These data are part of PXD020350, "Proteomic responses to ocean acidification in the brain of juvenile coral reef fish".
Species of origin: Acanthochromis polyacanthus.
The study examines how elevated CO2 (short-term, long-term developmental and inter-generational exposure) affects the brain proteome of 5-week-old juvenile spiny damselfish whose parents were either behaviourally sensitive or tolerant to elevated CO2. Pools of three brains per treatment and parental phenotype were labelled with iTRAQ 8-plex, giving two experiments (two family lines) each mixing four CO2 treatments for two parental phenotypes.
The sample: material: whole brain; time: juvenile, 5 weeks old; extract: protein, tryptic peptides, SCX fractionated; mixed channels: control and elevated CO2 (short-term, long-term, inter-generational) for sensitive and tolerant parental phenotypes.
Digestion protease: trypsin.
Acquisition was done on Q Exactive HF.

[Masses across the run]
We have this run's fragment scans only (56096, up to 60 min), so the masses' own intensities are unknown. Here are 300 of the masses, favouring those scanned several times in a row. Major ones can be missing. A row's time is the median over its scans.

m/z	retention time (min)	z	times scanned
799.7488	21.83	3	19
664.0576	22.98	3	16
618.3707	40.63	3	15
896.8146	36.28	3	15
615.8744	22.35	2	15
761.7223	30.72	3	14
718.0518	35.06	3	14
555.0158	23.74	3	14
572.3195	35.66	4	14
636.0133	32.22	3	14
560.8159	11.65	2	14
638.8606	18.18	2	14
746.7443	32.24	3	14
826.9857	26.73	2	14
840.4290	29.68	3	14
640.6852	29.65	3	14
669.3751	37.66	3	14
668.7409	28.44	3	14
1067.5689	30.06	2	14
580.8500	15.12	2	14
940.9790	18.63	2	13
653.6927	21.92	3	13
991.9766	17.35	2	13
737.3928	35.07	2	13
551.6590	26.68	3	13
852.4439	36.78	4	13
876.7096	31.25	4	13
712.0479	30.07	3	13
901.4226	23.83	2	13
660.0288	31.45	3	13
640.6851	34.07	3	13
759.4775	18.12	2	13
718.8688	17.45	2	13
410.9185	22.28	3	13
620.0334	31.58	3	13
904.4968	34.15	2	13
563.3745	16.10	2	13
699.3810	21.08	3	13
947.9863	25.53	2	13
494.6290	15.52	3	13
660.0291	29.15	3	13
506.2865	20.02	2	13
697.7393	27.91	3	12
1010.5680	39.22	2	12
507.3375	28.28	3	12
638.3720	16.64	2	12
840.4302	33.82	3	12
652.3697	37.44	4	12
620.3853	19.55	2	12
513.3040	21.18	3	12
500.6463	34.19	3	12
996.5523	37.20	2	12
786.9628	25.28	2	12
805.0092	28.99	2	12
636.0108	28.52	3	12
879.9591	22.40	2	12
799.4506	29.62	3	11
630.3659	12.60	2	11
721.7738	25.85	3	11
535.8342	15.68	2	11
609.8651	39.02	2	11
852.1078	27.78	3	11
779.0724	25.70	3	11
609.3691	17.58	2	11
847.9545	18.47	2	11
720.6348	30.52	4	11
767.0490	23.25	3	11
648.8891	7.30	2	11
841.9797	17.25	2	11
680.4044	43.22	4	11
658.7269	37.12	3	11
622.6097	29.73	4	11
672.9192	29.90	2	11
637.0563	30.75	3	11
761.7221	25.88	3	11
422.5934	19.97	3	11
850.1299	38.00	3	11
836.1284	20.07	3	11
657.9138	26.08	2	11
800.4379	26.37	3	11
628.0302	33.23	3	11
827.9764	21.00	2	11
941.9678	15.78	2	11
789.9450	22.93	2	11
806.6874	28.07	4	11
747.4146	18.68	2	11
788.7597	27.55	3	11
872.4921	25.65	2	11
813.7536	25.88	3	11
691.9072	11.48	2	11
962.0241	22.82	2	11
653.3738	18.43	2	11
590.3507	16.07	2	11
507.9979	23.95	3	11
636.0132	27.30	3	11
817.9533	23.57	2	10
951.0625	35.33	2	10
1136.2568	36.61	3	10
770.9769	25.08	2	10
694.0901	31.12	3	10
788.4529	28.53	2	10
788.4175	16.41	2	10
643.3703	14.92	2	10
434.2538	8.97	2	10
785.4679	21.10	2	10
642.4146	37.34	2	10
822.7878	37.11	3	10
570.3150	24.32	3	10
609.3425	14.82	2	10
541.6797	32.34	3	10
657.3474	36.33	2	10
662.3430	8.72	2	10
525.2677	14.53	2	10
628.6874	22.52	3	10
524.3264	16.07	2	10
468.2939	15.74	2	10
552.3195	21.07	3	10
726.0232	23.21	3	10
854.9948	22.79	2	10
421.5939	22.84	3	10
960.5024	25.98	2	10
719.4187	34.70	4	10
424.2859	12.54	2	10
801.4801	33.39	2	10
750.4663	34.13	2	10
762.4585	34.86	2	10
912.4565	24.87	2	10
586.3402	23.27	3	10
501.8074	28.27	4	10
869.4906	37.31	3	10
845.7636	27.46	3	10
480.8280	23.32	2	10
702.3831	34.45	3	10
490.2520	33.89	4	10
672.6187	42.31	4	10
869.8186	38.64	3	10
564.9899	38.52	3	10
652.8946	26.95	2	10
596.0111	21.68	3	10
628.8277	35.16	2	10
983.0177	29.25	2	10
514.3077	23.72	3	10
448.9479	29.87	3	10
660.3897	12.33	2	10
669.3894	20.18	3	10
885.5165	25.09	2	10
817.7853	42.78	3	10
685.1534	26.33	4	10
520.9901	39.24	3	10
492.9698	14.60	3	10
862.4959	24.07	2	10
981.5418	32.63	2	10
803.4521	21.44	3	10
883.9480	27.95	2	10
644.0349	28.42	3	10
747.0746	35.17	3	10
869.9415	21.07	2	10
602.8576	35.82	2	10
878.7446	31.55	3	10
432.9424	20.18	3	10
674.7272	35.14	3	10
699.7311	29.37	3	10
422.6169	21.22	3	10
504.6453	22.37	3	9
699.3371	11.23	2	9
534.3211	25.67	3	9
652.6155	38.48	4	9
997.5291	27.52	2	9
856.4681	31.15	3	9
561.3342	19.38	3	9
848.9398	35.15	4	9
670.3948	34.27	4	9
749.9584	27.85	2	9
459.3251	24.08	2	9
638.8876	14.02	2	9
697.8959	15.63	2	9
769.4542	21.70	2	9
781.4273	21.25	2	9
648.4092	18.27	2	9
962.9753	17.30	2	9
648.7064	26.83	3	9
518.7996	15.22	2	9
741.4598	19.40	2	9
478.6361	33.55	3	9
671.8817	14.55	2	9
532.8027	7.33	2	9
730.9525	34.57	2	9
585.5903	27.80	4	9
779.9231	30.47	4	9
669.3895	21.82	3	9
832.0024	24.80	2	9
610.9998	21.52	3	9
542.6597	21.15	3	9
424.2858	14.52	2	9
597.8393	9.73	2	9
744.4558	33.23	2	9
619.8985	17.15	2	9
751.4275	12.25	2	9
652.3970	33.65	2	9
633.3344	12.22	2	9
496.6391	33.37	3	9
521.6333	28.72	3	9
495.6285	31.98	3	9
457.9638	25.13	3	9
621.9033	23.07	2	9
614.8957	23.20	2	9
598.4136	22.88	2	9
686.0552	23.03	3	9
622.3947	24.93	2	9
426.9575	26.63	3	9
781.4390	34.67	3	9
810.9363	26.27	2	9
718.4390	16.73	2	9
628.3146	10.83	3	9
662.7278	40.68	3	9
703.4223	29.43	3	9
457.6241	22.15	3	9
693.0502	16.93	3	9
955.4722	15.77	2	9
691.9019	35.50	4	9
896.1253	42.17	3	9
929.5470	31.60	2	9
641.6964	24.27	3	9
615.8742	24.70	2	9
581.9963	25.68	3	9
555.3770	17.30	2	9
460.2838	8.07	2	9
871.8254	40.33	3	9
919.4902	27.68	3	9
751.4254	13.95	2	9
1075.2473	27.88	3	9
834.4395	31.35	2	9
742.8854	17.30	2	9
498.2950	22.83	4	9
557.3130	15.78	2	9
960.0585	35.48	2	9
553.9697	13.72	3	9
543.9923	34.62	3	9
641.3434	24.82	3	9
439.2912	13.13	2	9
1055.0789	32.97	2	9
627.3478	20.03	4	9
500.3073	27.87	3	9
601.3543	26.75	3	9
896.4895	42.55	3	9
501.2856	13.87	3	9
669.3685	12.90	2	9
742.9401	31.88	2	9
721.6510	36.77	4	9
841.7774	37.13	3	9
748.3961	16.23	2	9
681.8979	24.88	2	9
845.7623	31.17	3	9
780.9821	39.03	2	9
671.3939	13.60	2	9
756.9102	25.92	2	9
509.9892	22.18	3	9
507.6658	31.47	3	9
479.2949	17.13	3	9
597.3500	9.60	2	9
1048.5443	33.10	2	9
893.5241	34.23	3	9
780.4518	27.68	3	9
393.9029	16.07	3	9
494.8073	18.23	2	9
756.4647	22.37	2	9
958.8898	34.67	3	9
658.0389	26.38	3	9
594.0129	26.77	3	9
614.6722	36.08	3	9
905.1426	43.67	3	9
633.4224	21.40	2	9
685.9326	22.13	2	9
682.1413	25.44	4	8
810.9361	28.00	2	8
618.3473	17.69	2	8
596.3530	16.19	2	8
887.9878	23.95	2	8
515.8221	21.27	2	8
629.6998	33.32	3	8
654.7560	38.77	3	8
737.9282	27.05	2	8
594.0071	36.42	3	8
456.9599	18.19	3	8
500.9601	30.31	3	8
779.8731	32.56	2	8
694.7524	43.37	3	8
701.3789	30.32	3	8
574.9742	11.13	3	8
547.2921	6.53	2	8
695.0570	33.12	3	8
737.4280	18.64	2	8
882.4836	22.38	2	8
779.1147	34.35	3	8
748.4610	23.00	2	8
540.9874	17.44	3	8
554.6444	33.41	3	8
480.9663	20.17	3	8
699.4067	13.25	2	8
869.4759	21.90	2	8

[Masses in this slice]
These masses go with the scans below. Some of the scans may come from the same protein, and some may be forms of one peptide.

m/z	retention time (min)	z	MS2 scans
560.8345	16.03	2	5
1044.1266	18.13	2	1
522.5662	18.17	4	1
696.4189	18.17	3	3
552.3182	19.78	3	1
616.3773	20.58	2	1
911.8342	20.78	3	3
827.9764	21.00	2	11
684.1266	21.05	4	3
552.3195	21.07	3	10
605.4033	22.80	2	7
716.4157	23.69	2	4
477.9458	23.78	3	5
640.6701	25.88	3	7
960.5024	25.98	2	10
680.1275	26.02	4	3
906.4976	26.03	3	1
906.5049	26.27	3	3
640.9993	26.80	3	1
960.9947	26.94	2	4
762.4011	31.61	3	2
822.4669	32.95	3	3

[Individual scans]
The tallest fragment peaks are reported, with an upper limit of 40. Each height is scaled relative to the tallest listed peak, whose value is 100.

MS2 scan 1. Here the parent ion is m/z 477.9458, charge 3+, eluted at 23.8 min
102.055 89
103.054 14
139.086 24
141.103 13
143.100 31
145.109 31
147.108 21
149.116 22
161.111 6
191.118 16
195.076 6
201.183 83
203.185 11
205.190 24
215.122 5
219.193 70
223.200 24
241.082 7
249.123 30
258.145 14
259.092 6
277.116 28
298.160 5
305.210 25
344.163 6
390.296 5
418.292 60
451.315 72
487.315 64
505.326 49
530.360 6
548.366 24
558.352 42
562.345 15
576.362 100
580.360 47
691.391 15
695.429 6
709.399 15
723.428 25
Peak identities:
m/z 102.055: Imm-E
m/z 241.082: int. EE-H2O
m/z 249.123: int. FE-CO
m/z 259.092: int. EE
m/z 277.116: int. FE
m/z 305.210: tag ion
m/z 451.315: y1
m/z 487.315: b2-H2O
m/z 505.326: b2
m/z 548.366: a3
m/z 558.352: b3-H2O
m/z 562.345: y2-H2O
m/z 576.362: b3
m/z 580.360: y2
m/z 691.391: y3-H2O
m/z 709.399: y3
m/z 723.428: b4
Putative peptide: [iTRAQ8plex]-SLAFEEK[iTRAQ8plex]
Chance of being right: 85%
Not ruled out: [iTRAQ8plex]-LSAFEEK[iTRAQ8plex] - 15%
Protein: RING-type E3 ubiquitin transferase (A0A3Q1H670)

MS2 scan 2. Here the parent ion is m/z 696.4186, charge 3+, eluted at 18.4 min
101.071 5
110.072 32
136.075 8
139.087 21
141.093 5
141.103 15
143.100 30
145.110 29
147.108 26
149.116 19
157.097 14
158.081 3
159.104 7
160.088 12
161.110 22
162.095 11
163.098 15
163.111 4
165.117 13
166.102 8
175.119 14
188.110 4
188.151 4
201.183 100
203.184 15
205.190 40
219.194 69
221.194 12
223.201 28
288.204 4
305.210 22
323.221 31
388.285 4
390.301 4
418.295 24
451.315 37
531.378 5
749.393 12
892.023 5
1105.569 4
Peak identities:
m/z 101.071: Imm-Q
m/z 305.210: tag ion
m/z 390.301: a1
m/z 418.295: b1
m/z 451.315: y1
m/z 749.393: b4
m/z 1105.569: b7
Putative peptide: [iTRAQ8plex]-LSEDVEQVK[iTRAQ8plex]K[iTRAQ8plex]
Chance of being right: 90%
Not ruled out: nothing close
Protein: Syntaxin-1B (A0A3Q1HTA1)

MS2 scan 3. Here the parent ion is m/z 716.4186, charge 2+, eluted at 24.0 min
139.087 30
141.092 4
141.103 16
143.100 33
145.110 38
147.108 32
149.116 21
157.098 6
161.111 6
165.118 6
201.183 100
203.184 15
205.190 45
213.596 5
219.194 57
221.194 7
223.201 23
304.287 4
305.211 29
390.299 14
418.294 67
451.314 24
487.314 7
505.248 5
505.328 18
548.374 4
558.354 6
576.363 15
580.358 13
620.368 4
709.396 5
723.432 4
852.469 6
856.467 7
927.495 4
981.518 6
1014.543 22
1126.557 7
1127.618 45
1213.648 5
Peak identities:
m/z 305.211: tag ion
m/z 390.299: a1
m/z 418.294: b1
m/z 451.314: y1
m/z 487.314: b2-H2O
m/z 505.328: b2
m/z 548.374: a3
m/z 558.354: b3-H2O
m/z 576.363: b3
m/z 580.358: y2
m/z 709.396: y3
m/z 723.432: b4
m/z 852.469: b5
m/z 856.467: y4
m/z 927.495: y5
m/z 981.518: b6
m/z 1014.543: y6
Putative peptide: [iTRAQ8plex]-LSAFEEK[iTRAQ8plex]
Chance of being right: 55%
Not ruled out: [iTRAQ8plex]-SLAFEEK[iTRAQ8plex] - 20%

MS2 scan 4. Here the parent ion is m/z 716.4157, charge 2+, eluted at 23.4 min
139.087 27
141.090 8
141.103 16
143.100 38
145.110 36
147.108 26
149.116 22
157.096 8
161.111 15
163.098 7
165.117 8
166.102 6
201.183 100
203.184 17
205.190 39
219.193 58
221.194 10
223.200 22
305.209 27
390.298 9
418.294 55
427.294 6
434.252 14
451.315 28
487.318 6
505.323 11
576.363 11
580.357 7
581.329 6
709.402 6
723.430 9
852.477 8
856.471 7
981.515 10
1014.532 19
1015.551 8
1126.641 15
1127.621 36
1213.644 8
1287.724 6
Peak identities:
m/z 305.209: tag ion
m/z 390.298: a1
m/z 418.294: b1
m/z 451.315: y1
m/z 487.318: b2-H2O
m/z 505.323: b2
m/z 576.363: b3
m/z 580.357: y2
m/z 709.402: y3
m/z 723.430: b4
m/z 852.477: b5
m/z 856.471: y4
m/z 981.515: b6
m/z 1014.532: y6
Putative peptide: [iTRAQ8plex]-LSAFEEK[iTRAQ8plex]
Chance of being right: 55%
Not ruled out: [iTRAQ8plex]-SLAFEEK[iTRAQ8plex] - 20%

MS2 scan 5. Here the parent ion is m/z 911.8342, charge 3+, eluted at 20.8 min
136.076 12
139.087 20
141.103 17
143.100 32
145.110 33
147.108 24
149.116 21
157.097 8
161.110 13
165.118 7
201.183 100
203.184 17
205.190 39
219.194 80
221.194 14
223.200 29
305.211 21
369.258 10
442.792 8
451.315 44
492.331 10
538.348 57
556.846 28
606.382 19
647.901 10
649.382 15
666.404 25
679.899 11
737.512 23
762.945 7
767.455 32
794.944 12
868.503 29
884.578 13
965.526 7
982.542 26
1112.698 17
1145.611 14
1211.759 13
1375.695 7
Peak identities:
m/z 136.076: Imm-Y
m/z 305.211: tag ion
m/z 369.258: b1^2+
m/z 442.792: b2^2+
m/z 451.315: y1
m/z 492.331: b3^2+
m/z 538.348: y2
m/z 556.846: b4^2+
m/z 606.382: b5^2+
m/z 649.382: y3-NH3
m/z 666.404: y3
m/z 679.899: b6^2+
m/z 737.512: b1
m/z 767.455: y4
m/z 794.944: b8^2+
m/z 868.503: y5
m/z 884.578: b2
m/z 965.526: y6-NH3
m/z 982.542: y6
m/z 1112.698: b4
m/z 1145.611: y7
m/z 1211.759: b5
m/z 1375.695: y9
Putative peptide: [iTRAQ8plex]-K[iTRAQ8plex]FVEVM[Oxidation]TEYNTTQSK[iTRAQ8plex]
Chance of being right: 99%
Not ruled out: nothing close
Protein: Syntaxin-1B (A0A3Q1HTA1)

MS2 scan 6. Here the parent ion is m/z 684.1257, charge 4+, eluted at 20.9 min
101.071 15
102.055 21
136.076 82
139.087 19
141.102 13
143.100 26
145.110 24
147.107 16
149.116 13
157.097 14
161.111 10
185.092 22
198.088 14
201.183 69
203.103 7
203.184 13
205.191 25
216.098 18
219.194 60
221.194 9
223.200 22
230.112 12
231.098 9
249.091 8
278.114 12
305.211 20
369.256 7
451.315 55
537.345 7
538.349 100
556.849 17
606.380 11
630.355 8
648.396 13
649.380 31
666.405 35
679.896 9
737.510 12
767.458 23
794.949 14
Same neutral mass as scan 5, in a different charge state and at about the same time. Shared peaks include scan 5's b4^2+, b5^2+, b6^2+, b8^2+, y1, y2, y3 and y4.
Peak identities:
m/z 101.071: Imm-Q
m/z 102.055: Imm-E
m/z 136.076: Imm-Y
m/z 185.092: int. TT-H2O
m/z 198.088: int. NT-H2O
m/z 203.103: int. TT
m/z 216.098: int. NT
m/z 230.112: int. TQ
m/z 231.098: int. TE
m/z 249.091: int. M[Oxidation]T
m/z 278.114: int. YN
m/z 305.211: tag ion
m/z 369.256: b1^2+
m/z 451.315: y1
m/z 538.349: y2
m/z 556.849: b4^2+
m/z 606.380: b5^2+
m/z 648.396: y3-H2O
m/z 649.380: y3-NH3
m/z 666.405: y3
m/z 679.896: b6^2+
m/z 737.510: b1
m/z 767.458: y4
m/z 794.949: b8^2+
Putative peptide: [iTRAQ8plex]-K[iTRAQ8plex]FVEVM[Oxidation]TEYNTTQSK[iTRAQ8plex]
Chance of being right: 99%
Not ruled out: nothing close
Protein: Syntaxin-1B (A0A3Q1HTA1)

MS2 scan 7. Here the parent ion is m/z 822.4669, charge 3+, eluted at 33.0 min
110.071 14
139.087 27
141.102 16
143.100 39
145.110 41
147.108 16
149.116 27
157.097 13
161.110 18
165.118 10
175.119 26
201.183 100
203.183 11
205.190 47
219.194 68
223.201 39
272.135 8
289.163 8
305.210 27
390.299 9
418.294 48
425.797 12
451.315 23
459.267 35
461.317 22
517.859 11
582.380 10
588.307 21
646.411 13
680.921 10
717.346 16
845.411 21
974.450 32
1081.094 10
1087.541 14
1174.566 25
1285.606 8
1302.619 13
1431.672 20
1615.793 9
Peak identities:
m/z 175.119: y1
m/z 272.135: y2-NH3
m/z 289.163: y2
m/z 305.210: tag ion
m/z 390.299: a1
m/z 418.294: b1
m/z 425.797: b2^2+
m/z 459.267: y4
m/z 461.317: b3^2+
m/z 517.859: b4^2+
m/z 582.380: b5^2+
m/z 588.307: y5
m/z 646.411: b6^2+
m/z 680.921: b7-H2O^2+
m/z 717.346: y6
m/z 845.411: y7
m/z 974.450: y8
m/z 1087.541: y9
m/z 1174.566: y10
m/z 1285.606: y11-NH3
m/z 1302.619: y11
m/z 1431.672: y12
m/z 1615.793: y14
Putative peptide: [iTRAQ8plex]-LK[iTRAQ8plex]AIEQSIEQEEGLNR
Chance of being right: 99%
Not ruled out: nothing close
Protein: Syntaxin-1B (A0A3Q1HTA1)

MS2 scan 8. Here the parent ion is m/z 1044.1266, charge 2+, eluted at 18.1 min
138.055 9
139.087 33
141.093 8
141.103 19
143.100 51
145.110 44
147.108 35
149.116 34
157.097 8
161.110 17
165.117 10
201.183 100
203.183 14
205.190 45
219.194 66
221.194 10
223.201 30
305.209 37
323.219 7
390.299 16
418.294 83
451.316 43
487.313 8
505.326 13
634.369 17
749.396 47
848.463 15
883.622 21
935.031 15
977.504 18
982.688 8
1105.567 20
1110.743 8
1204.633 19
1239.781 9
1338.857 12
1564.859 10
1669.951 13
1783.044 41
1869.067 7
Same neutral mass as scan 2, in a different charge state and at about the same time. The peaks in common include that scan's b1, b4, b7 and y1.
Peak identities:
m/z 305.209: tag ion
m/z 390.299: a1
m/z 418.294: b1
m/z 451.316: y1
m/z 487.313: b2-H2O
m/z 505.326: b2
m/z 634.369: b3
m/z 749.396: b4
m/z 848.463: b5
m/z 883.622: y2
m/z 977.504: b6
m/z 982.688: y3
m/z 1105.567: b7
m/z 1110.743: y4
m/z 1204.633: b8
m/z 1239.781: y5
m/z 1338.857: y6
m/z 1669.951: y9
Putative peptide: [iTRAQ8plex]-LSEDVEQVK[iTRAQ8plex]K[iTRAQ8plex]
Chance of being right: 99%
Not ruled out: nothing close
Protein: Syntaxin-1B (A0A3Q1HTA1)

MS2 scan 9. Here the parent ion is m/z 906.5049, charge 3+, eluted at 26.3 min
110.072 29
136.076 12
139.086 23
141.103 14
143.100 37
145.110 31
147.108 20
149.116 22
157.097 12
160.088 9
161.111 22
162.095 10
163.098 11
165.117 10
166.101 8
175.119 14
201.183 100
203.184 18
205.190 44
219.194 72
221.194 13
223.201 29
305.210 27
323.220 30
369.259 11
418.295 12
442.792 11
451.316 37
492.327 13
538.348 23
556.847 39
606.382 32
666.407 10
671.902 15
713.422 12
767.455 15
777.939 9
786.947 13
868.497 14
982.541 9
Relative to scan 6, this peptide measures about 15.98 Da lighter. Recurring here: that scan's b1^2+, b4^2+, b5^2+, y1, y2, y3 and y4. Shifted by that mass, divided by the ion's charge: scan 6's b6^2+ to 671.902, b8^2+ to 786.947.
Peak identities:
m/z 136.076: Imm-Y
m/z 305.210: tag ion
m/z 369.259: b1^2+
m/z 442.792: b2^2+
m/z 451.316: y1
m/z 492.327: b3^2+
m/z 538.348: y2
m/z 556.847: b4^2+
m/z 606.382: b5^2+
m/z 666.407: y3
m/z 671.902: b6^2+
m/z 713.422: b7-H2O^2+
m/z 767.455: y4
m/z 777.939: b8-H2O^2+
m/z 786.947: b8^2+
m/z 868.497: y5
m/z 982.541: y6
Putative peptide: [iTRAQ8plex]-K[iTRAQ8plex]FVEVMTEYNTTQSK[iTRAQ8plex]
Chance of being right: 99%
Not ruled out: nothing close
Protein: Syntaxin-1B (A0A3Q1HTA1)

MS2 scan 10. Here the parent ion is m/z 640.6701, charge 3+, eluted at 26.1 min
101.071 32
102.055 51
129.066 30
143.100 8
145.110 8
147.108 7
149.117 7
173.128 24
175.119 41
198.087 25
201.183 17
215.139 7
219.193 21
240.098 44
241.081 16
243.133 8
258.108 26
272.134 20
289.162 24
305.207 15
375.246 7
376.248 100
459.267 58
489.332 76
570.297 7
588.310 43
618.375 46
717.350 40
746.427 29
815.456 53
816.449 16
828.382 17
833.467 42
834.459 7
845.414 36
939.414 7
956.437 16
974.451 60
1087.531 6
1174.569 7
Compared with scan 7, the neutral mass is about 545.39 Da lighter. Recurring here: that scan's y2, y4, y5, y6, y7, y8, y9 and y10.
Peak identities:
m/z 101.071: Imm-Q
m/z 102.055: Imm-E
m/z 175.119: y1
m/z 215.139: int. IE-CO
m/z 240.098: int. EQ-H2O
m/z 243.133: int. IE
m/z 258.108: int. EQ
m/z 272.134: y2-NH3
m/z 289.162: y2
m/z 376.248: b1
m/z 459.267: y4
m/z 489.332: b2
m/z 570.297: y5-H2O
m/z 588.310: y5
m/z 618.375: b3
m/z 717.350: y6
m/z 746.427: b4
m/z 815.456: b5-H2O
m/z 816.449: b5-NH3
m/z 828.382: y7-NH3
m/z 833.467: b5
m/z 845.414: y7
m/z 956.437: y8-H2O
m/z 974.451: y8
m/z 1087.531: y9
m/z 1174.569: y10
Putative peptide: [iTRAQ8plex]-AIEQSIEQEEGLNR
Chance of being right: 99%
Not ruled out: nothing close
Protein: Syntaxin-1B (A0A3Q1HTA1)

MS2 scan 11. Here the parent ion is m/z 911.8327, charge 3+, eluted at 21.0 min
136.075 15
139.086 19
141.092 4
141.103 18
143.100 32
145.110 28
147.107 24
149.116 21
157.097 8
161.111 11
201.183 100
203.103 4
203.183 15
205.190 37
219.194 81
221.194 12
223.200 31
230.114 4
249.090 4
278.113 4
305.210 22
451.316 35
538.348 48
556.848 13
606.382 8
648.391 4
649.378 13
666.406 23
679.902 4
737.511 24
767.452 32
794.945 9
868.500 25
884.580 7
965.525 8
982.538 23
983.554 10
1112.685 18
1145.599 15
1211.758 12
Same neutral mass as scan 6, in a different charge state and at about the same time. The peaks in common include scan 6's b4^2+, b5^2+, b6^2+, b8^2+, y1, y2, y3 and y4.
Peak identities:
m/z 136.075: Imm-Y
m/z 203.103: int. TT
m/z 230.114: int. TQ
m/z 249.090: int. M[Oxidation]T
m/z 278.113: int. YN
m/z 305.210: tag ion
m/z 451.316: y1
m/z 538.348: y2
m/z 556.848: b4^2+
m/z 606.382: b5^2+
m/z 648.391: y3-H2O
m/z 649.378: y3-NH3
m/z 666.406: y3
m/z 679.902: b6^2+
m/z 737.511: b1
m/z 767.452: y4
m/z 794.945: b8^2+
m/z 868.500: y5
m/z 884.580: b2
m/z 965.525: y6-NH3
m/z 982.538: y6
m/z 1112.685: b4
m/z 1145.599: y7
m/z 1211.758: b5
Putative peptide: [iTRAQ8plex]-K[iTRAQ8plex]FVEVM[Oxidation]TEYNTTQSK[iTRAQ8plex]
Chance of being right: 99%
Not ruled out: nothing close
Protein: Syntaxin-1B (A0A3Q1HTA1)

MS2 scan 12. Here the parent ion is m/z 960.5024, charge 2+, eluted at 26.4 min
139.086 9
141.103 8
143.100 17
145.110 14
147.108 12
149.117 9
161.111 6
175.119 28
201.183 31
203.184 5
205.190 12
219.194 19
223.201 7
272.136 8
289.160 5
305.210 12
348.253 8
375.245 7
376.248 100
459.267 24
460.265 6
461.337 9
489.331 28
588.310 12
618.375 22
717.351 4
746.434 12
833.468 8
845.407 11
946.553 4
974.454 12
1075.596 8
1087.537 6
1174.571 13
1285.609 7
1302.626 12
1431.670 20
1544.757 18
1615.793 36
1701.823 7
Same neutral mass as scan 10, at another charge and at about the same time. Recurring here: that scan's y2, y4, y5, y6, y7, y8, y9 and y10.
Peak identities:
m/z 175.119: y1
m/z 272.136: y2-NH3
m/z 289.160: y2
m/z 305.210: tag ion
m/z 348.253: a1
m/z 376.248: b1
m/z 459.267: y4
m/z 461.337: a2
m/z 489.331: b2
m/z 588.310: y5
m/z 618.375: b3
m/z 717.351: y6
m/z 746.434: b4
m/z 833.468: b5
m/z 845.407: y7
m/z 946.553: b6
m/z 974.454: y8
m/z 1075.596: b7
m/z 1087.537: y9
m/z 1174.571: y10
m/z 1285.609: y11-NH3
m/z 1302.626: y11
m/z 1431.670: y12
m/z 1544.757: y13
Putative peptide: [iTRAQ8plex]-AIEQSIEQEEGLNR
Chance of being right: 99%
Not ruled out: nothing close
Protein: Syntaxin-1B (A0A3Q1HTA1)

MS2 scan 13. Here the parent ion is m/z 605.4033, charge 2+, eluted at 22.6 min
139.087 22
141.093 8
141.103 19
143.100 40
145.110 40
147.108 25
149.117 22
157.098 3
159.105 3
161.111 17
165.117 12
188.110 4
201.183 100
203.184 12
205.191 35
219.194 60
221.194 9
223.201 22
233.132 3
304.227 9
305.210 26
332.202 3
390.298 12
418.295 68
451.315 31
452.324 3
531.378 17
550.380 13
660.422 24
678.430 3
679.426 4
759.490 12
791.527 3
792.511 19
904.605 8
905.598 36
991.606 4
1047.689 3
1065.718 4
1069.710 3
Peak identities: no assignments
Putative peptide: unidentified

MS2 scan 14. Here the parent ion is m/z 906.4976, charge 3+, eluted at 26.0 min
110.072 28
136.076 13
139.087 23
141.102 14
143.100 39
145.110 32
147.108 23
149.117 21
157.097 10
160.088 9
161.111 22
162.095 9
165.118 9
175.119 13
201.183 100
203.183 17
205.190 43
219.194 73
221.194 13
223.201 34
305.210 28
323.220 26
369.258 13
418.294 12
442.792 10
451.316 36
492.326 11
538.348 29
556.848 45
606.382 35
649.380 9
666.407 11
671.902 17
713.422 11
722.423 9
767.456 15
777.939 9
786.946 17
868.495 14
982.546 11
The same precursor as scan 9 and at about the same time. Shared peaks include that scan's b6^2+, b8^2+, y1, y2, y3, y4, y5 and y6.
Peak identities:
m/z 136.076: Imm-Y
m/z 305.210: tag ion
m/z 369.258: b1^2+
m/z 442.792: b2^2+
m/z 451.316: y1
m/z 492.326: b3^2+
m/z 538.348: y2
m/z 556.848: b4^2+
m/z 606.382: b5^2+
m/z 649.380: y3-NH3
m/z 666.407: y3
m/z 671.902: b6^2+
m/z 713.422: b7-H2O^2+
m/z 722.423: b7^2+
m/z 767.456: y4
m/z 777.939: b8-H2O^2+
m/z 786.946: b8^2+
m/z 868.495: y5
m/z 982.546: y6
Putative peptide: [iTRAQ8plex]-K[iTRAQ8plex]FVEVMTEYNTTQSK[iTRAQ8plex]
Chance of being right: 99%
Not ruled out: nothing close
Protein: Syntaxin-1B (A0A3Q1HTA1)

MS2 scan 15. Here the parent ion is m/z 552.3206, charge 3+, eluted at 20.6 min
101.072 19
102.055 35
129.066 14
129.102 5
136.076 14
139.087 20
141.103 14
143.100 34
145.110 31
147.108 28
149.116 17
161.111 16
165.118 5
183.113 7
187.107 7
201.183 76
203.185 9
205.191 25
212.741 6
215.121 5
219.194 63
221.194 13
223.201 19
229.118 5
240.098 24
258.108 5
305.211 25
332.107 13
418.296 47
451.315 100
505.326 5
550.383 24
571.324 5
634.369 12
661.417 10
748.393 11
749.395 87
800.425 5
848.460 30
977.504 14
Compared with scan 2, the neutral mass is about 432.29 Da lighter. Shared peaks include scan 2's b1, b4 and y1.
Peak identities:
m/z 101.072: Imm-Q
m/z 102.055: Imm-E
m/z 305.211: tag ion
m/z 332.107: int. SED
m/z 418.296: b1
m/z 451.315: y1
m/z 505.326: b2
m/z 550.383: y2
m/z 634.369: b3
m/z 661.417: y3-NH3
m/z 749.395: b4
m/z 848.460: b5
m/z 977.504: b6
Putative peptide: [iTRAQ8plex]-LSEDVEQVK[iTRAQ8plex]
Chance of being right: 99%
Not ruled out: nothing close
Protein: Syntaxin-1B (A0A3Q1HTA1)

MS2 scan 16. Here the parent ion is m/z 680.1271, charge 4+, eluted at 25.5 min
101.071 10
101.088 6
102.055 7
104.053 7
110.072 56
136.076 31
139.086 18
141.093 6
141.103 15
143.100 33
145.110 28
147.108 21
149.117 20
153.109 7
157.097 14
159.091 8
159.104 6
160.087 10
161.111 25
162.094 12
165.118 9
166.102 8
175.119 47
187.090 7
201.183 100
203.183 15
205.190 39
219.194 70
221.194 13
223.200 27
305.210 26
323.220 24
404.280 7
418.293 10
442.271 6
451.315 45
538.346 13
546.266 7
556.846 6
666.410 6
The same neutral mass as scan 14, at another charge. The peaks in common include that scan's b4^2+, y1, y2 and y3.
Peak identities:
m/z 101.071: Imm-Q
m/z 102.055: Imm-E
m/z 104.053: Imm-M
m/z 136.076: Imm-Y
m/z 451.315: y1
m/z 538.346: y2
m/z 556.846: b4^2+
m/z 666.410: y3
Putative peptide: [iTRAQ8plex]-K[iTRAQ8plex]FVEVMTEYNTTQSK[iTRAQ8plex]
Chance of being right: 90%
Not ruled out: nothing close
Protein: Syntaxin-1B (A0A3Q1HTA1)

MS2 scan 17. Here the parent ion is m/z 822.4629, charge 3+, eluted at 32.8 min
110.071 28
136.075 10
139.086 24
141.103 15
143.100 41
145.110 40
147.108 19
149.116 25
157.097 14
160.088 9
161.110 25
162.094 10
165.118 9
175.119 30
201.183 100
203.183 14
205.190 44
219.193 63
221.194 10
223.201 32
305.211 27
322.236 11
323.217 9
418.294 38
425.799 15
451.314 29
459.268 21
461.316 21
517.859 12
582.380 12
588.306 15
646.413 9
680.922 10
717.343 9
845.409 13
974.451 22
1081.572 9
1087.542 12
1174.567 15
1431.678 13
Same precursor as scan 7 and at about the same time. The peaks in common include scan 7's y4, y5, y6, y7, y8, y9, y10 and y12.
Peak identities:
m/z 175.119: y1
m/z 305.211: tag ion
m/z 418.294: b1
m/z 425.799: b2^2+
m/z 459.268: y4
m/z 461.316: b3^2+
m/z 517.859: b4^2+
m/z 582.380: b5^2+
m/z 588.306: y5
m/z 646.413: b6^2+
m/z 680.922: b7-H2O^2+
m/z 717.343: y6
m/z 845.409: y7
m/z 974.451: y8
m/z 1087.542: y9
m/z 1174.567: y10
m/z 1431.678: y12
Putative peptide: [iTRAQ8plex]-LK[iTRAQ8plex]AIEQSIEQEEGLNR
Chance of being right: 99%
Not ruled out: nothing close
Protein: Syntaxin-1B (A0A3Q1HTA1)

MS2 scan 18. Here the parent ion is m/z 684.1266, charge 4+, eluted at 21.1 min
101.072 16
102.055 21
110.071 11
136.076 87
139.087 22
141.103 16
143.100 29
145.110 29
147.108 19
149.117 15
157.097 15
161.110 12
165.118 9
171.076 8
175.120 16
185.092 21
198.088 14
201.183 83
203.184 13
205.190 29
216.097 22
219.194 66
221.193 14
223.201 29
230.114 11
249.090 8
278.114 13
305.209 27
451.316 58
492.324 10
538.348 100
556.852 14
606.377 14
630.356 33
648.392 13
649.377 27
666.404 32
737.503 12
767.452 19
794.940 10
The same neutral mass as scan 11, in a different charge state and at about the same time. Shared peaks include scan 11's b1, b4^2+, b5^2+, b8^2+, y1, y2, y3 and y4.
Peak identities:
m/z 101.072: Imm-Q
m/z 102.055: Imm-E
m/z 136.076: Imm-Y
m/z 305.209: tag ion
m/z 451.316: y1
m/z 492.324: b3^2+
m/z 538.348: y2
m/z 556.852: b4^2+
m/z 606.377: b5^2+
m/z 648.392: y3-H2O
m/z 649.377: y3-NH3
m/z 666.404: y3
m/z 737.503: b1
m/z 767.452: y4
m/z 794.940: b8^2+
Putative peptide: [iTRAQ8plex]-K[iTRAQ8plex]FVEVM[Oxidation]TEYNTTQSK[iTRAQ8plex]
Chance of being right: 99%
Not ruled out: nothing close
Protein: Syntaxin-1B (A0A3Q1HTA1)

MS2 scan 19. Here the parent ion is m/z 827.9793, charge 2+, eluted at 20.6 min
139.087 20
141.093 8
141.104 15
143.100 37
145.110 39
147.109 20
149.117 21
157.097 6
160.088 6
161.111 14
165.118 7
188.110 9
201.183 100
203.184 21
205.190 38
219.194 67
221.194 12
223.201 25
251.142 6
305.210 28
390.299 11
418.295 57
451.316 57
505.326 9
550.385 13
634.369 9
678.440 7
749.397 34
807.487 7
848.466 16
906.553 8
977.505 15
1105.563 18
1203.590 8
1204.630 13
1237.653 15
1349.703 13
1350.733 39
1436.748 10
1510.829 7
The same neutral mass as scan 15, at another charge and at about the same time. The peaks in common include that scan's b1, b2, b3, b4, b5, b6, y1 and y2.
Peak identities:
m/z 305.210: tag ion
m/z 390.299: a1
m/z 418.295: b1
m/z 451.316: y1
m/z 505.326: b2
m/z 550.385: y2
m/z 634.369: b3
m/z 678.440: y3
m/z 749.397: b4
m/z 807.487: y4
m/z 848.466: b5
m/z 906.553: y5
m/z 977.505: b6
m/z 1105.563: b7
m/z 1204.630: b8
m/z 1237.653: y8
Putative peptide: [iTRAQ8plex]-LSEDVEQVK[iTRAQ8plex]
Chance of being right: 99%
Not ruled out: nothing close
Protein: Syntaxin-1B (A0A3Q1HTA1)

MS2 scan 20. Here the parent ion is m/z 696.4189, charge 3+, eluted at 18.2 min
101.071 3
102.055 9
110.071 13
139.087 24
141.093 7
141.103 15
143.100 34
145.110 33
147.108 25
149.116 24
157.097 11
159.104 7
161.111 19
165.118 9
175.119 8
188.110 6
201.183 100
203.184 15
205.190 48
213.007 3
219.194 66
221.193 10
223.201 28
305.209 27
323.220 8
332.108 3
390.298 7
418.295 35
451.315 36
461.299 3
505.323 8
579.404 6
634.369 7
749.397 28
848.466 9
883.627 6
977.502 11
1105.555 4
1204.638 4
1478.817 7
The same precursor as scan 2 and at about the same time. Recurring here: that scan's b1, b4, b7 and y1.
Peak identities:
m/z 101.071: Imm-Q
m/z 102.055: Imm-E
m/z 305.209: tag ion
m/z 332.108: int. SED
m/z 390.298: a1
m/z 418.295: b1
m/z 451.315: y1
m/z 505.323: b2
m/z 634.369: b3
m/z 749.397: b4
m/z 848.466: b5
m/z 883.627: y2
m/z 977.502: b6
m/z 1105.555: b7
m/z 1204.638: b8
Putative peptide: [iTRAQ8plex]-LSEDVEQVK[iTRAQ8plex]K[iTRAQ8plex]
Chance of being right: 99%
Not ruled out: nothing close
Protein: Syntaxin-1B (A0A3Q1HTA1)

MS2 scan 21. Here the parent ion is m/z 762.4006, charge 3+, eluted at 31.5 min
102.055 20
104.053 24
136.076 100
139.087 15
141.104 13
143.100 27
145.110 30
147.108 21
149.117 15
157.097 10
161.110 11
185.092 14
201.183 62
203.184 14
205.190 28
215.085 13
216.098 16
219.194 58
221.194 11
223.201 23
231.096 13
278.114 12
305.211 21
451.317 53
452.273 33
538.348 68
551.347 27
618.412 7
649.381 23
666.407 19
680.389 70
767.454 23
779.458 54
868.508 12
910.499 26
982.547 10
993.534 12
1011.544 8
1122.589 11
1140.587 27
Against scan 14, this peptide measures about 432.29 Da lighter. Shared peaks include that scan's y1, y2, y3, y4, y5 and y6.
Peak identities:
m/z 102.055: Imm-E
m/z 104.053: Imm-M
m/z 136.076: Imm-Y
m/z 216.098: int. NT
m/z 231.096: int. TE
m/z 278.114: int. YN
m/z 305.211: tag ion
m/z 451.317: y1
m/z 538.348: y2
m/z 551.347: b2
m/z 649.381: y3-NH3
m/z 666.407: y3
m/z 680.389: b3
m/z 767.454: y4
m/z 779.458: b4
m/z 868.508: y5
m/z 910.499: b5
m/z 982.547: y6
m/z 993.534: b6-H2O
m/z 1011.544: b6
m/z 1140.587: b7
Putative peptide: [iTRAQ8plex]-FVEVMTEYNTTQSK[iTRAQ8plex]
Chance of being right: 99%
Not ruled out: nothing close
Protein: Syntaxin-1B (A0A3Q1HTA1)

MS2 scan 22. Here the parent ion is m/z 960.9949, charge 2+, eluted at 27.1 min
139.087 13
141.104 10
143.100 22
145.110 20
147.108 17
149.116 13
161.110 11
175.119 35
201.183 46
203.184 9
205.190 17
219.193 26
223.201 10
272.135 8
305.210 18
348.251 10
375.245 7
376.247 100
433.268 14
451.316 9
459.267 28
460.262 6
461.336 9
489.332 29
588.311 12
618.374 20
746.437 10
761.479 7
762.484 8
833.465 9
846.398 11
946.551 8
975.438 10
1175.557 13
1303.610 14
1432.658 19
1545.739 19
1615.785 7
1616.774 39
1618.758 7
Against scan 12, this peptide measures about 0.99 Da heavier. Recurring here: scan 12's b2, b3, b4, b5, b6, y1, y4 and y5. Shifted by that mass: scan 12's y7 to 846.398, y8 to 975.438, y10 to 1175.557, y11 to 1303.610, y12 to 1432.658.
Peak identities:
m/z 175.119: y1
m/z 272.135: y2-NH3
m/z 348.251: a1
m/z 376.247: b1
m/z 459.267: y4
m/z 461.336: a2
m/z 489.332: b2
m/z 588.311: y5
m/z 618.374: b3
m/z 746.437: b4
m/z 833.465: b5
m/z 846.398: y7
m/z 946.551: b6
m/z 975.438: y8
m/z 1175.557: y10
m/z 1303.610: y11
m/z 1432.658: y12
m/z 1545.739: y13
m/z 1615.785: b12-NH3
Putative peptide: [iTRAQ8plex]-AIEQSIEQ[Deamidated]EEGLNR
Chance of being right: 95%
Not ruled out: nothing close
Protein: Syntaxin-1B (A0A3Q1HTA1)

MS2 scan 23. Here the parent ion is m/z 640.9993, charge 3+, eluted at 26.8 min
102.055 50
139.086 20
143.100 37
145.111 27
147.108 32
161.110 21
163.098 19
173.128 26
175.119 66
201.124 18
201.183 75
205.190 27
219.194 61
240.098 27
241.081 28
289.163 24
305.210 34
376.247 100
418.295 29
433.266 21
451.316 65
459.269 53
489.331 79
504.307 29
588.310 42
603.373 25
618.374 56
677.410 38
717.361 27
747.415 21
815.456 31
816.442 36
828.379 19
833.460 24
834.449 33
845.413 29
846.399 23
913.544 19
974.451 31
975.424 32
The same neutral mass as scan 22, in a different charge state and at about the same time. A modification may sit on another residue here, which would move the fragments between the two sites. The peaks in common include scan 22's b1, b2, b3, y1, y4 and y5.
Peak identities:
m/z 102.055: Imm-E
m/z 173.128: int. SI-CO
m/z 175.119: y1
m/z 201.124: int. SI
m/z 289.163: y2
m/z 305.210: tag ion
m/z 376.247: b1
m/z 459.269: y4
m/z 489.331: b2
m/z 588.310: y5
m/z 618.374: b3
m/z 717.361: y6
m/z 747.415: b4
m/z 816.442: b5-H2O
m/z 828.379: y7-NH3
m/z 834.449: b5
m/z 845.413: y7
m/z 974.451: y8
Putative peptide: [iTRAQ8plex]-AIEQ[Deamidated]SIEQEEGLNR
Chance of being right: 95%
Not ruled out: nothing close
Protein: Syntaxin-1B (A0A3Q1HTA1)

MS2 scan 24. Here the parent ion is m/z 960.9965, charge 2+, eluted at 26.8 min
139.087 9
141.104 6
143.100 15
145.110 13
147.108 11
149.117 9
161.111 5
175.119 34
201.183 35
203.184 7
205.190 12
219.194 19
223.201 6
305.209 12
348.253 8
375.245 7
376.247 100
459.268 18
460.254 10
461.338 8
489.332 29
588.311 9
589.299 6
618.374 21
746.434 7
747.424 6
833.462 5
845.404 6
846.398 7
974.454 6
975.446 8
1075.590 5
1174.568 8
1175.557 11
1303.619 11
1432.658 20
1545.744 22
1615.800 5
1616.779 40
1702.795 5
Same neutral mass as scan 23, at another charge and at about the same time. A modification may sit on another residue here, which would move the fragments between the two sites. The peaks in common include scan 23's b1, b2, b3, y1, y4 and y5.
Peak identities:
m/z 175.119: y1
m/z 348.253: a1
m/z 376.247: b1
m/z 459.268: y4
m/z 461.338: a2
m/z 489.332: b2
m/z 588.311: y5
m/z 618.374: b3
m/z 746.434: b4
m/z 833.462: b5
m/z 846.398: y7
m/z 975.446: y8
m/z 1075.590: b7
m/z 1175.557: y10
m/z 1303.619: y11
m/z 1432.658: y12
m/z 1545.744: y13
m/z 1615.800: b12-NH3
Putative peptide: [iTRAQ8plex]-AIEQSIEQ[Deamidated]EEGLNR
Chance of being right: 60%
Not ruled out: [iTRAQ8plex]-AIEQSIEQEEGLN[Deamidated]R - 35%
Protein: Syntaxin-1B (A0A3Q1HTA1)

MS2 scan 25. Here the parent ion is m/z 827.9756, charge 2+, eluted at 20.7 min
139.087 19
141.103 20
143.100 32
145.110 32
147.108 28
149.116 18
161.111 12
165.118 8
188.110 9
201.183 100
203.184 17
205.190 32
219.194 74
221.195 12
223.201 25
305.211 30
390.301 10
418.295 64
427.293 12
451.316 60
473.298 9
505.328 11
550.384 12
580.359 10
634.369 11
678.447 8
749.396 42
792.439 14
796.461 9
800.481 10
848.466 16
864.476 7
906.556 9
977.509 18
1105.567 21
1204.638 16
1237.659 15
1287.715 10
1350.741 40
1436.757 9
The same neutral mass as scan 15, at another charge and at about the same time. Shared peaks include that scan's b1, b2, b3, b4, b5, b6, y1 and y2.
Peak identities:
m/z 305.211: tag ion
m/z 390.301: a1
m/z 418.295: b1
m/z 451.316: y1
m/z 505.328: b2
m/z 550.384: y2
m/z 634.369: b3
m/z 678.447: y3
m/z 749.396: b4
m/z 848.466: b5
m/z 906.556: y5
m/z 977.509: b6
m/z 1105.567: b7
m/z 1204.638: b8
m/z 1237.659: y8
Putative peptide: [iTRAQ8plex]-LSEDVEQVK[iTRAQ8plex]
Chance of being right: 99%
Not ruled out: nothing close
Protein: Syntaxin-1B (A0A3Q1HTA1)

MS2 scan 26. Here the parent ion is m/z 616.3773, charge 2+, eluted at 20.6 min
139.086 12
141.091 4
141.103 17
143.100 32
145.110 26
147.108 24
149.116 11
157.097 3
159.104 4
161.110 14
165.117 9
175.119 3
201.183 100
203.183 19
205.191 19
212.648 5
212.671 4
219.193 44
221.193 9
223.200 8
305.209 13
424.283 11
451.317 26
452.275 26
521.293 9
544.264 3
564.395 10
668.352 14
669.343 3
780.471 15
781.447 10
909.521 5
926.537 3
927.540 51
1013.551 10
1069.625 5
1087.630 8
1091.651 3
Peak identities: no assignments
Putative peptide: no reliable match

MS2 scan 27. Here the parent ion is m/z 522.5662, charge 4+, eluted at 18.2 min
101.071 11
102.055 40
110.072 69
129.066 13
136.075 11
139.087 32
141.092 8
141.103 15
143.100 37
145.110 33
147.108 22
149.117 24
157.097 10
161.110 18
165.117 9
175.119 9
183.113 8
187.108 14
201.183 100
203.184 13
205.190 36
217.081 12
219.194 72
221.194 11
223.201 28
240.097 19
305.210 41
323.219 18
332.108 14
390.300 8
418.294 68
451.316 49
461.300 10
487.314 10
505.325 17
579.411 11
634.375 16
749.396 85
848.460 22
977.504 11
Same neutral mass as scan 20, in a different charge state and at about the same time. Shared peaks include scan 20's b1, b2, b3, b4, b5, b6 and y1.
Peak identities:
m/z 101.071: Imm-Q
m/z 102.055: Imm-E
m/z 305.210: tag ion
m/z 332.108: int. SED
m/z 390.300: a1
m/z 418.294: b1
m/z 451.316: y1
m/z 487.314: b2-H2O
m/z 505.325: b2
m/z 634.375: b3
m/z 749.396: b4
m/z 848.460: b5
m/z 977.504: b6
Putative peptide: [iTRAQ8plex]-LSEDVEQVK[iTRAQ8plex]K[iTRAQ8plex]
Chance of being right: 99%
Not ruled out: nothing close
Protein: Syntaxin-1B (A0A3Q1HTA1)

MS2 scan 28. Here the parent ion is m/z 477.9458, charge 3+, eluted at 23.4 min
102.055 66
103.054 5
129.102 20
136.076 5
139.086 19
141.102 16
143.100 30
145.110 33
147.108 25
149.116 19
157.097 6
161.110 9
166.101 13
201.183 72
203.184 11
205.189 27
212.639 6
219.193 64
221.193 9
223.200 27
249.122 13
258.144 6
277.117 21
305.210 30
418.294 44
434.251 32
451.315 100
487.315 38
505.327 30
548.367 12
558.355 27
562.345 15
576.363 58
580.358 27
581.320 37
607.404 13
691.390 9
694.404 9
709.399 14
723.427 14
The same precursor as scan 1 and at about the same time. The peaks in common include that scan's b2, b3, b4, y1, y2 and y3.
Peak identities:
m/z 102.055: Imm-E
m/z 305.210: tag ion
m/z 451.315: y1
m/z 487.315: b2-H2O
m/z 505.327: b2
m/z 548.367: a3
m/z 558.355: b3-H2O
m/z 562.345: y2-H2O
m/z 576.363: b3
m/z 580.358: y2
m/z 691.390: y3-H2O
m/z 709.399: y3
m/z 723.427: b4
Putative peptide: [iTRAQ8plex]-SLAFEEK[iTRAQ8plex]
Chance of being right: 75%
Not ruled out: [iTRAQ8plex]-LSAFEEK[iTRAQ8plex] - 20%
Protein: RING-type E3 ubiquitin transferase (A0A3Q1H670), if the peptide is right

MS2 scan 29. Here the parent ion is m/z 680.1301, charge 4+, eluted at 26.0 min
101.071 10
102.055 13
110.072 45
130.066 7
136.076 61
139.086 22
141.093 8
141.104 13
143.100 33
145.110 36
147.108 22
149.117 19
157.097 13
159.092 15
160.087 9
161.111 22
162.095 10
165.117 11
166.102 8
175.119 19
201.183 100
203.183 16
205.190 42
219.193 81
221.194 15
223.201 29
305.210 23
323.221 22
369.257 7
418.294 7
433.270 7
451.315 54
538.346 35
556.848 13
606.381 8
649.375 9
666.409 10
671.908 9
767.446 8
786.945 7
Same neutral mass as scan 9, in a different charge state and at about the same time. Recurring here: that scan's b4^2+, b5^2+, b6^2+, b8^2+, y1, y2, y3 and y4.
Peak identities:
m/z 101.071: Imm-Q
m/z 102.055: Imm-E
m/z 136.076: Imm-Y
m/z 305.210: tag ion
m/z 369.257: b1^2+
m/z 451.315: y1
m/z 538.346: y2
m/z 556.848: b4^2+
m/z 606.381: b5^2+
m/z 649.375: y3-NH3
m/z 666.409: y3
m/z 671.908: b6^2+
m/z 767.446: y4
m/z 786.945: b8^2+
Putative peptide: [iTRAQ8plex]-K[iTRAQ8plex]FVEVMTEYNTTQSK[iTRAQ8plex]
Chance of being right: 99%
Not ruled out: nothing close
Protein: Syntaxin-1B (A0A3Q1HTA1)

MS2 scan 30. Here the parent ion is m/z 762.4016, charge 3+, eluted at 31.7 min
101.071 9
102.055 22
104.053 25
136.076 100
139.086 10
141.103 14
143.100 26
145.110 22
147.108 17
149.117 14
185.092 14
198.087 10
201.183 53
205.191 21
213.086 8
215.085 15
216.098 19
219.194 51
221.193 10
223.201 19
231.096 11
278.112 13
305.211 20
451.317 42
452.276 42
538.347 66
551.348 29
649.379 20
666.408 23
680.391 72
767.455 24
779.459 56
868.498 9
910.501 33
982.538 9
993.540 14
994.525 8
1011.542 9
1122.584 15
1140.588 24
Same precursor as scan 21 and at about the same time. The peaks in common include that scan's b6, b7, y1, y2, y3, y4, y5 and y6.
Peak identities:
m/z 101.071: Imm-Q
m/z 102.055: Imm-E
m/z 104.053: Imm-M
m/z 136.076: Imm-Y
m/z 198.087: int. NT-H2O
m/z 213.086: int. TE-H2O
m/z 216.098: int. NT
m/z 231.096: int. TE
m/z 278.112: int. YN
m/z 305.211: tag ion
m/z 451.317: y1
m/z 452.276: b1
m/z 538.347: y2
m/z 551.348: b2
m/z 649.379: y3-NH3
m/z 666.408: y3
m/z 680.391: b3
m/z 767.455: y4
m/z 779.459: b4
m/z 868.498: y5
m/z 910.501: b5
m/z 982.538: y6
m/z 993.540: b6-H2O
m/z 1011.542: b6
m/z 1122.584: b7-H2O
m/z 1140.588: b7
Putative peptide: [iTRAQ8plex]-FVEVMTEYNTTQSK[iTRAQ8plex]
Chance of being right: 99%
Not ruled out: nothing close
Protein: Syntaxin-1B (A0A3Q1HTA1)

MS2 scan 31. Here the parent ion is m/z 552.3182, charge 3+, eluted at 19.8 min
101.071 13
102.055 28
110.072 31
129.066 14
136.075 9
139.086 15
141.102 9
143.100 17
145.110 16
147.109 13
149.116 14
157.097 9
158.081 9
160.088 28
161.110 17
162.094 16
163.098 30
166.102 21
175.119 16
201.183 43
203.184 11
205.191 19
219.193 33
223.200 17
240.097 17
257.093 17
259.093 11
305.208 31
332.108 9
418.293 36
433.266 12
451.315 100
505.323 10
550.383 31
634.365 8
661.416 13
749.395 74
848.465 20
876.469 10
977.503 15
Same neutral mass as scan 25, in a different charge state. Shared peaks include scan 25's b1, b2, b3, b4, b5, b6, y1 and y2.
Peak identities:
m/z 101.071: Imm-Q
m/z 102.055: Imm-E
m/z 305.208: tag ion
m/z 332.108: int. SED
m/z 418.293: b1
m/z 451.315: y1
m/z 505.323: b2
m/z 550.383: y2
m/z 634.365: b3
m/z 661.416: y3-NH3
m/z 749.395: b4
m/z 848.465: b5
m/z 977.503: b6
Putative peptide: [iTRAQ8plex]-LSEDVEQVK[iTRAQ8plex]
Chance of being right: 99%
Not ruled out: nothing close
Protein: Syntaxin-1B (A0A3Q1HTA1)

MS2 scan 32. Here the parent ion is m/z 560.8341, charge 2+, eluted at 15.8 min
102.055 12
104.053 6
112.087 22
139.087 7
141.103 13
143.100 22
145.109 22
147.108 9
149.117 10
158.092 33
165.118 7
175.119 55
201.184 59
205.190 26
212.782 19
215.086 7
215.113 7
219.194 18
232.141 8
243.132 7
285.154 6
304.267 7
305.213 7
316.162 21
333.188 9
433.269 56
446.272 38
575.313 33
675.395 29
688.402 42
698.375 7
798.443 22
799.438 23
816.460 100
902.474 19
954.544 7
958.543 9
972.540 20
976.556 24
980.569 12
Peak identities:
m/z 102.055: Imm-E
m/z 112.087: Imm-R-NH3
m/z 158.092: y1-NH3
m/z 175.119: y1
m/z 215.113: y2-NH3
m/z 232.141: y2
m/z 305.213: tag ion
m/z 316.162: y3-NH3
m/z 333.188: y3
m/z 433.269: b1
m/z 446.272: y4
m/z 575.313: y5
m/z 675.395: b3
m/z 688.402: y6
Putative peptide: [iTRAQ8plex]-QLEITGR
Chance of being right: 99%
Not ruled out: nothing close
Protein: Syntaxin-1B (A0A3Q1HTA1)

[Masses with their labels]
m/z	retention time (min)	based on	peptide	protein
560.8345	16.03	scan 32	[iTRAQ8plex]-QLEITGR	Syntaxin-1B (A0A3Q1HTA1)
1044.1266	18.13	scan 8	[iTRAQ8plex]-LSEDVEQVK[iTRAQ8plex]K[iTRAQ8plex]	Syntaxin-1B (A0A3Q1HTA1)
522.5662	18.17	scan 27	[iTRAQ8plex]-LSEDVEQVK[iTRAQ8plex]K[iTRAQ8plex]	Syntaxin-1B (A0A3Q1HTA1)
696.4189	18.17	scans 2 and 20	[iTRAQ8plex]-LSEDVEQVK[iTRAQ8plex]K[iTRAQ8plex]	Syntaxin-1B (A0A3Q1HTA1)
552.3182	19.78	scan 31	[iTRAQ8plex]-LSEDVEQVK[iTRAQ8plex]	Syntaxin-1B (A0A3Q1HTA1)
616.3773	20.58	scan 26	unknown	-
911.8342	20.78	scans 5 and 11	[iTRAQ8plex]-K[iTRAQ8plex]FVEVM[Oxidation]TEYNTTQSK[iTRAQ8plex]	Syntaxin-1B (A0A3Q1HTA1)
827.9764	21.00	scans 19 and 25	[iTRAQ8plex]-LSEDVEQVK[iTRAQ8plex]	Syntaxin-1B (A0A3Q1HTA1)
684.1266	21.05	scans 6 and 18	[iTRAQ8plex]-K[iTRAQ8plex]FVEVM[Oxidation]TEYNTTQSK[iTRAQ8plex]	Syntaxin-1B (A0A3Q1HTA1)
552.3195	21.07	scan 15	[iTRAQ8plex]-LSEDVEQVK[iTRAQ8plex]	Syntaxin-1B (A0A3Q1HTA1)
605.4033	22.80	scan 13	unknown	-
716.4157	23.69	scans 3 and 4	[iTRAQ8plex]-LSAFEEK[iTRAQ8plex] (uncertain)	-
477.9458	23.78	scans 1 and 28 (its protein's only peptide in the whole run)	[iTRAQ8plex]-SLAFEEK[iTRAQ8plex]	RING-type E3 ubiquitin transferase (A0A3Q1H670) (rests on one peptide)
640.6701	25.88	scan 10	[iTRAQ8plex]-AIEQSIEQEEGLNR	Syntaxin-1B (A0A3Q1HTA1)
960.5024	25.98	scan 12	[iTRAQ8plex]-AIEQSIEQEEGLNR	Syntaxin-1B (A0A3Q1HTA1)
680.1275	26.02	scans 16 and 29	[iTRAQ8plex]-K[iTRAQ8plex]FVEVMTEYNTTQSK[iTRAQ8plex]	Syntaxin-1B (A0A3Q1HTA1)
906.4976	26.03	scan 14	[iTRAQ8plex]-K[iTRAQ8plex]FVEVMTEYNTTQSK[iTRAQ8plex]	Syntaxin-1B (A0A3Q1HTA1)
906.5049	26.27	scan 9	[iTRAQ8plex]-K[iTRAQ8plex]FVEVMTEYNTTQSK[iTRAQ8plex]	Syntaxin-1B (A0A3Q1HTA1)
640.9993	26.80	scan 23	[iTRAQ8plex]-AIEQ[Deamidated]SIEQEEGLNR	Syntaxin-1B (A0A3Q1HTA1)
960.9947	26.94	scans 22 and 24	[iTRAQ8plex]-AIEQSIEQ[Deamidated]EEGLNR	Syntaxin-1B (A0A3Q1HTA1)
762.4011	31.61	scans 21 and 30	[iTRAQ8plex]-FVEVMTEYNTTQSK[iTRAQ8plex]	Syntaxin-1B (A0A3Q1HTA1)
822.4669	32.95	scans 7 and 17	[iTRAQ8plex]-LK[iTRAQ8plex]AIEQSIEQEEGLNR	Syntaxin-1B (A0A3Q1HTA1)

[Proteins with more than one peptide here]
- Scans 2, 5, 6, 7, 8, 9, 10, 11, 12, 14, 15, 16, 17, 18, 19, 20, 21, 22, 23, 24, 25, 27, 29, 30, 31 and 32: 7 peptides of Syntaxin-1B (A0A3Q1HTA1). These scans cover residues 49-58, 95-110, 128-142 and 154-160 of its 291 residues.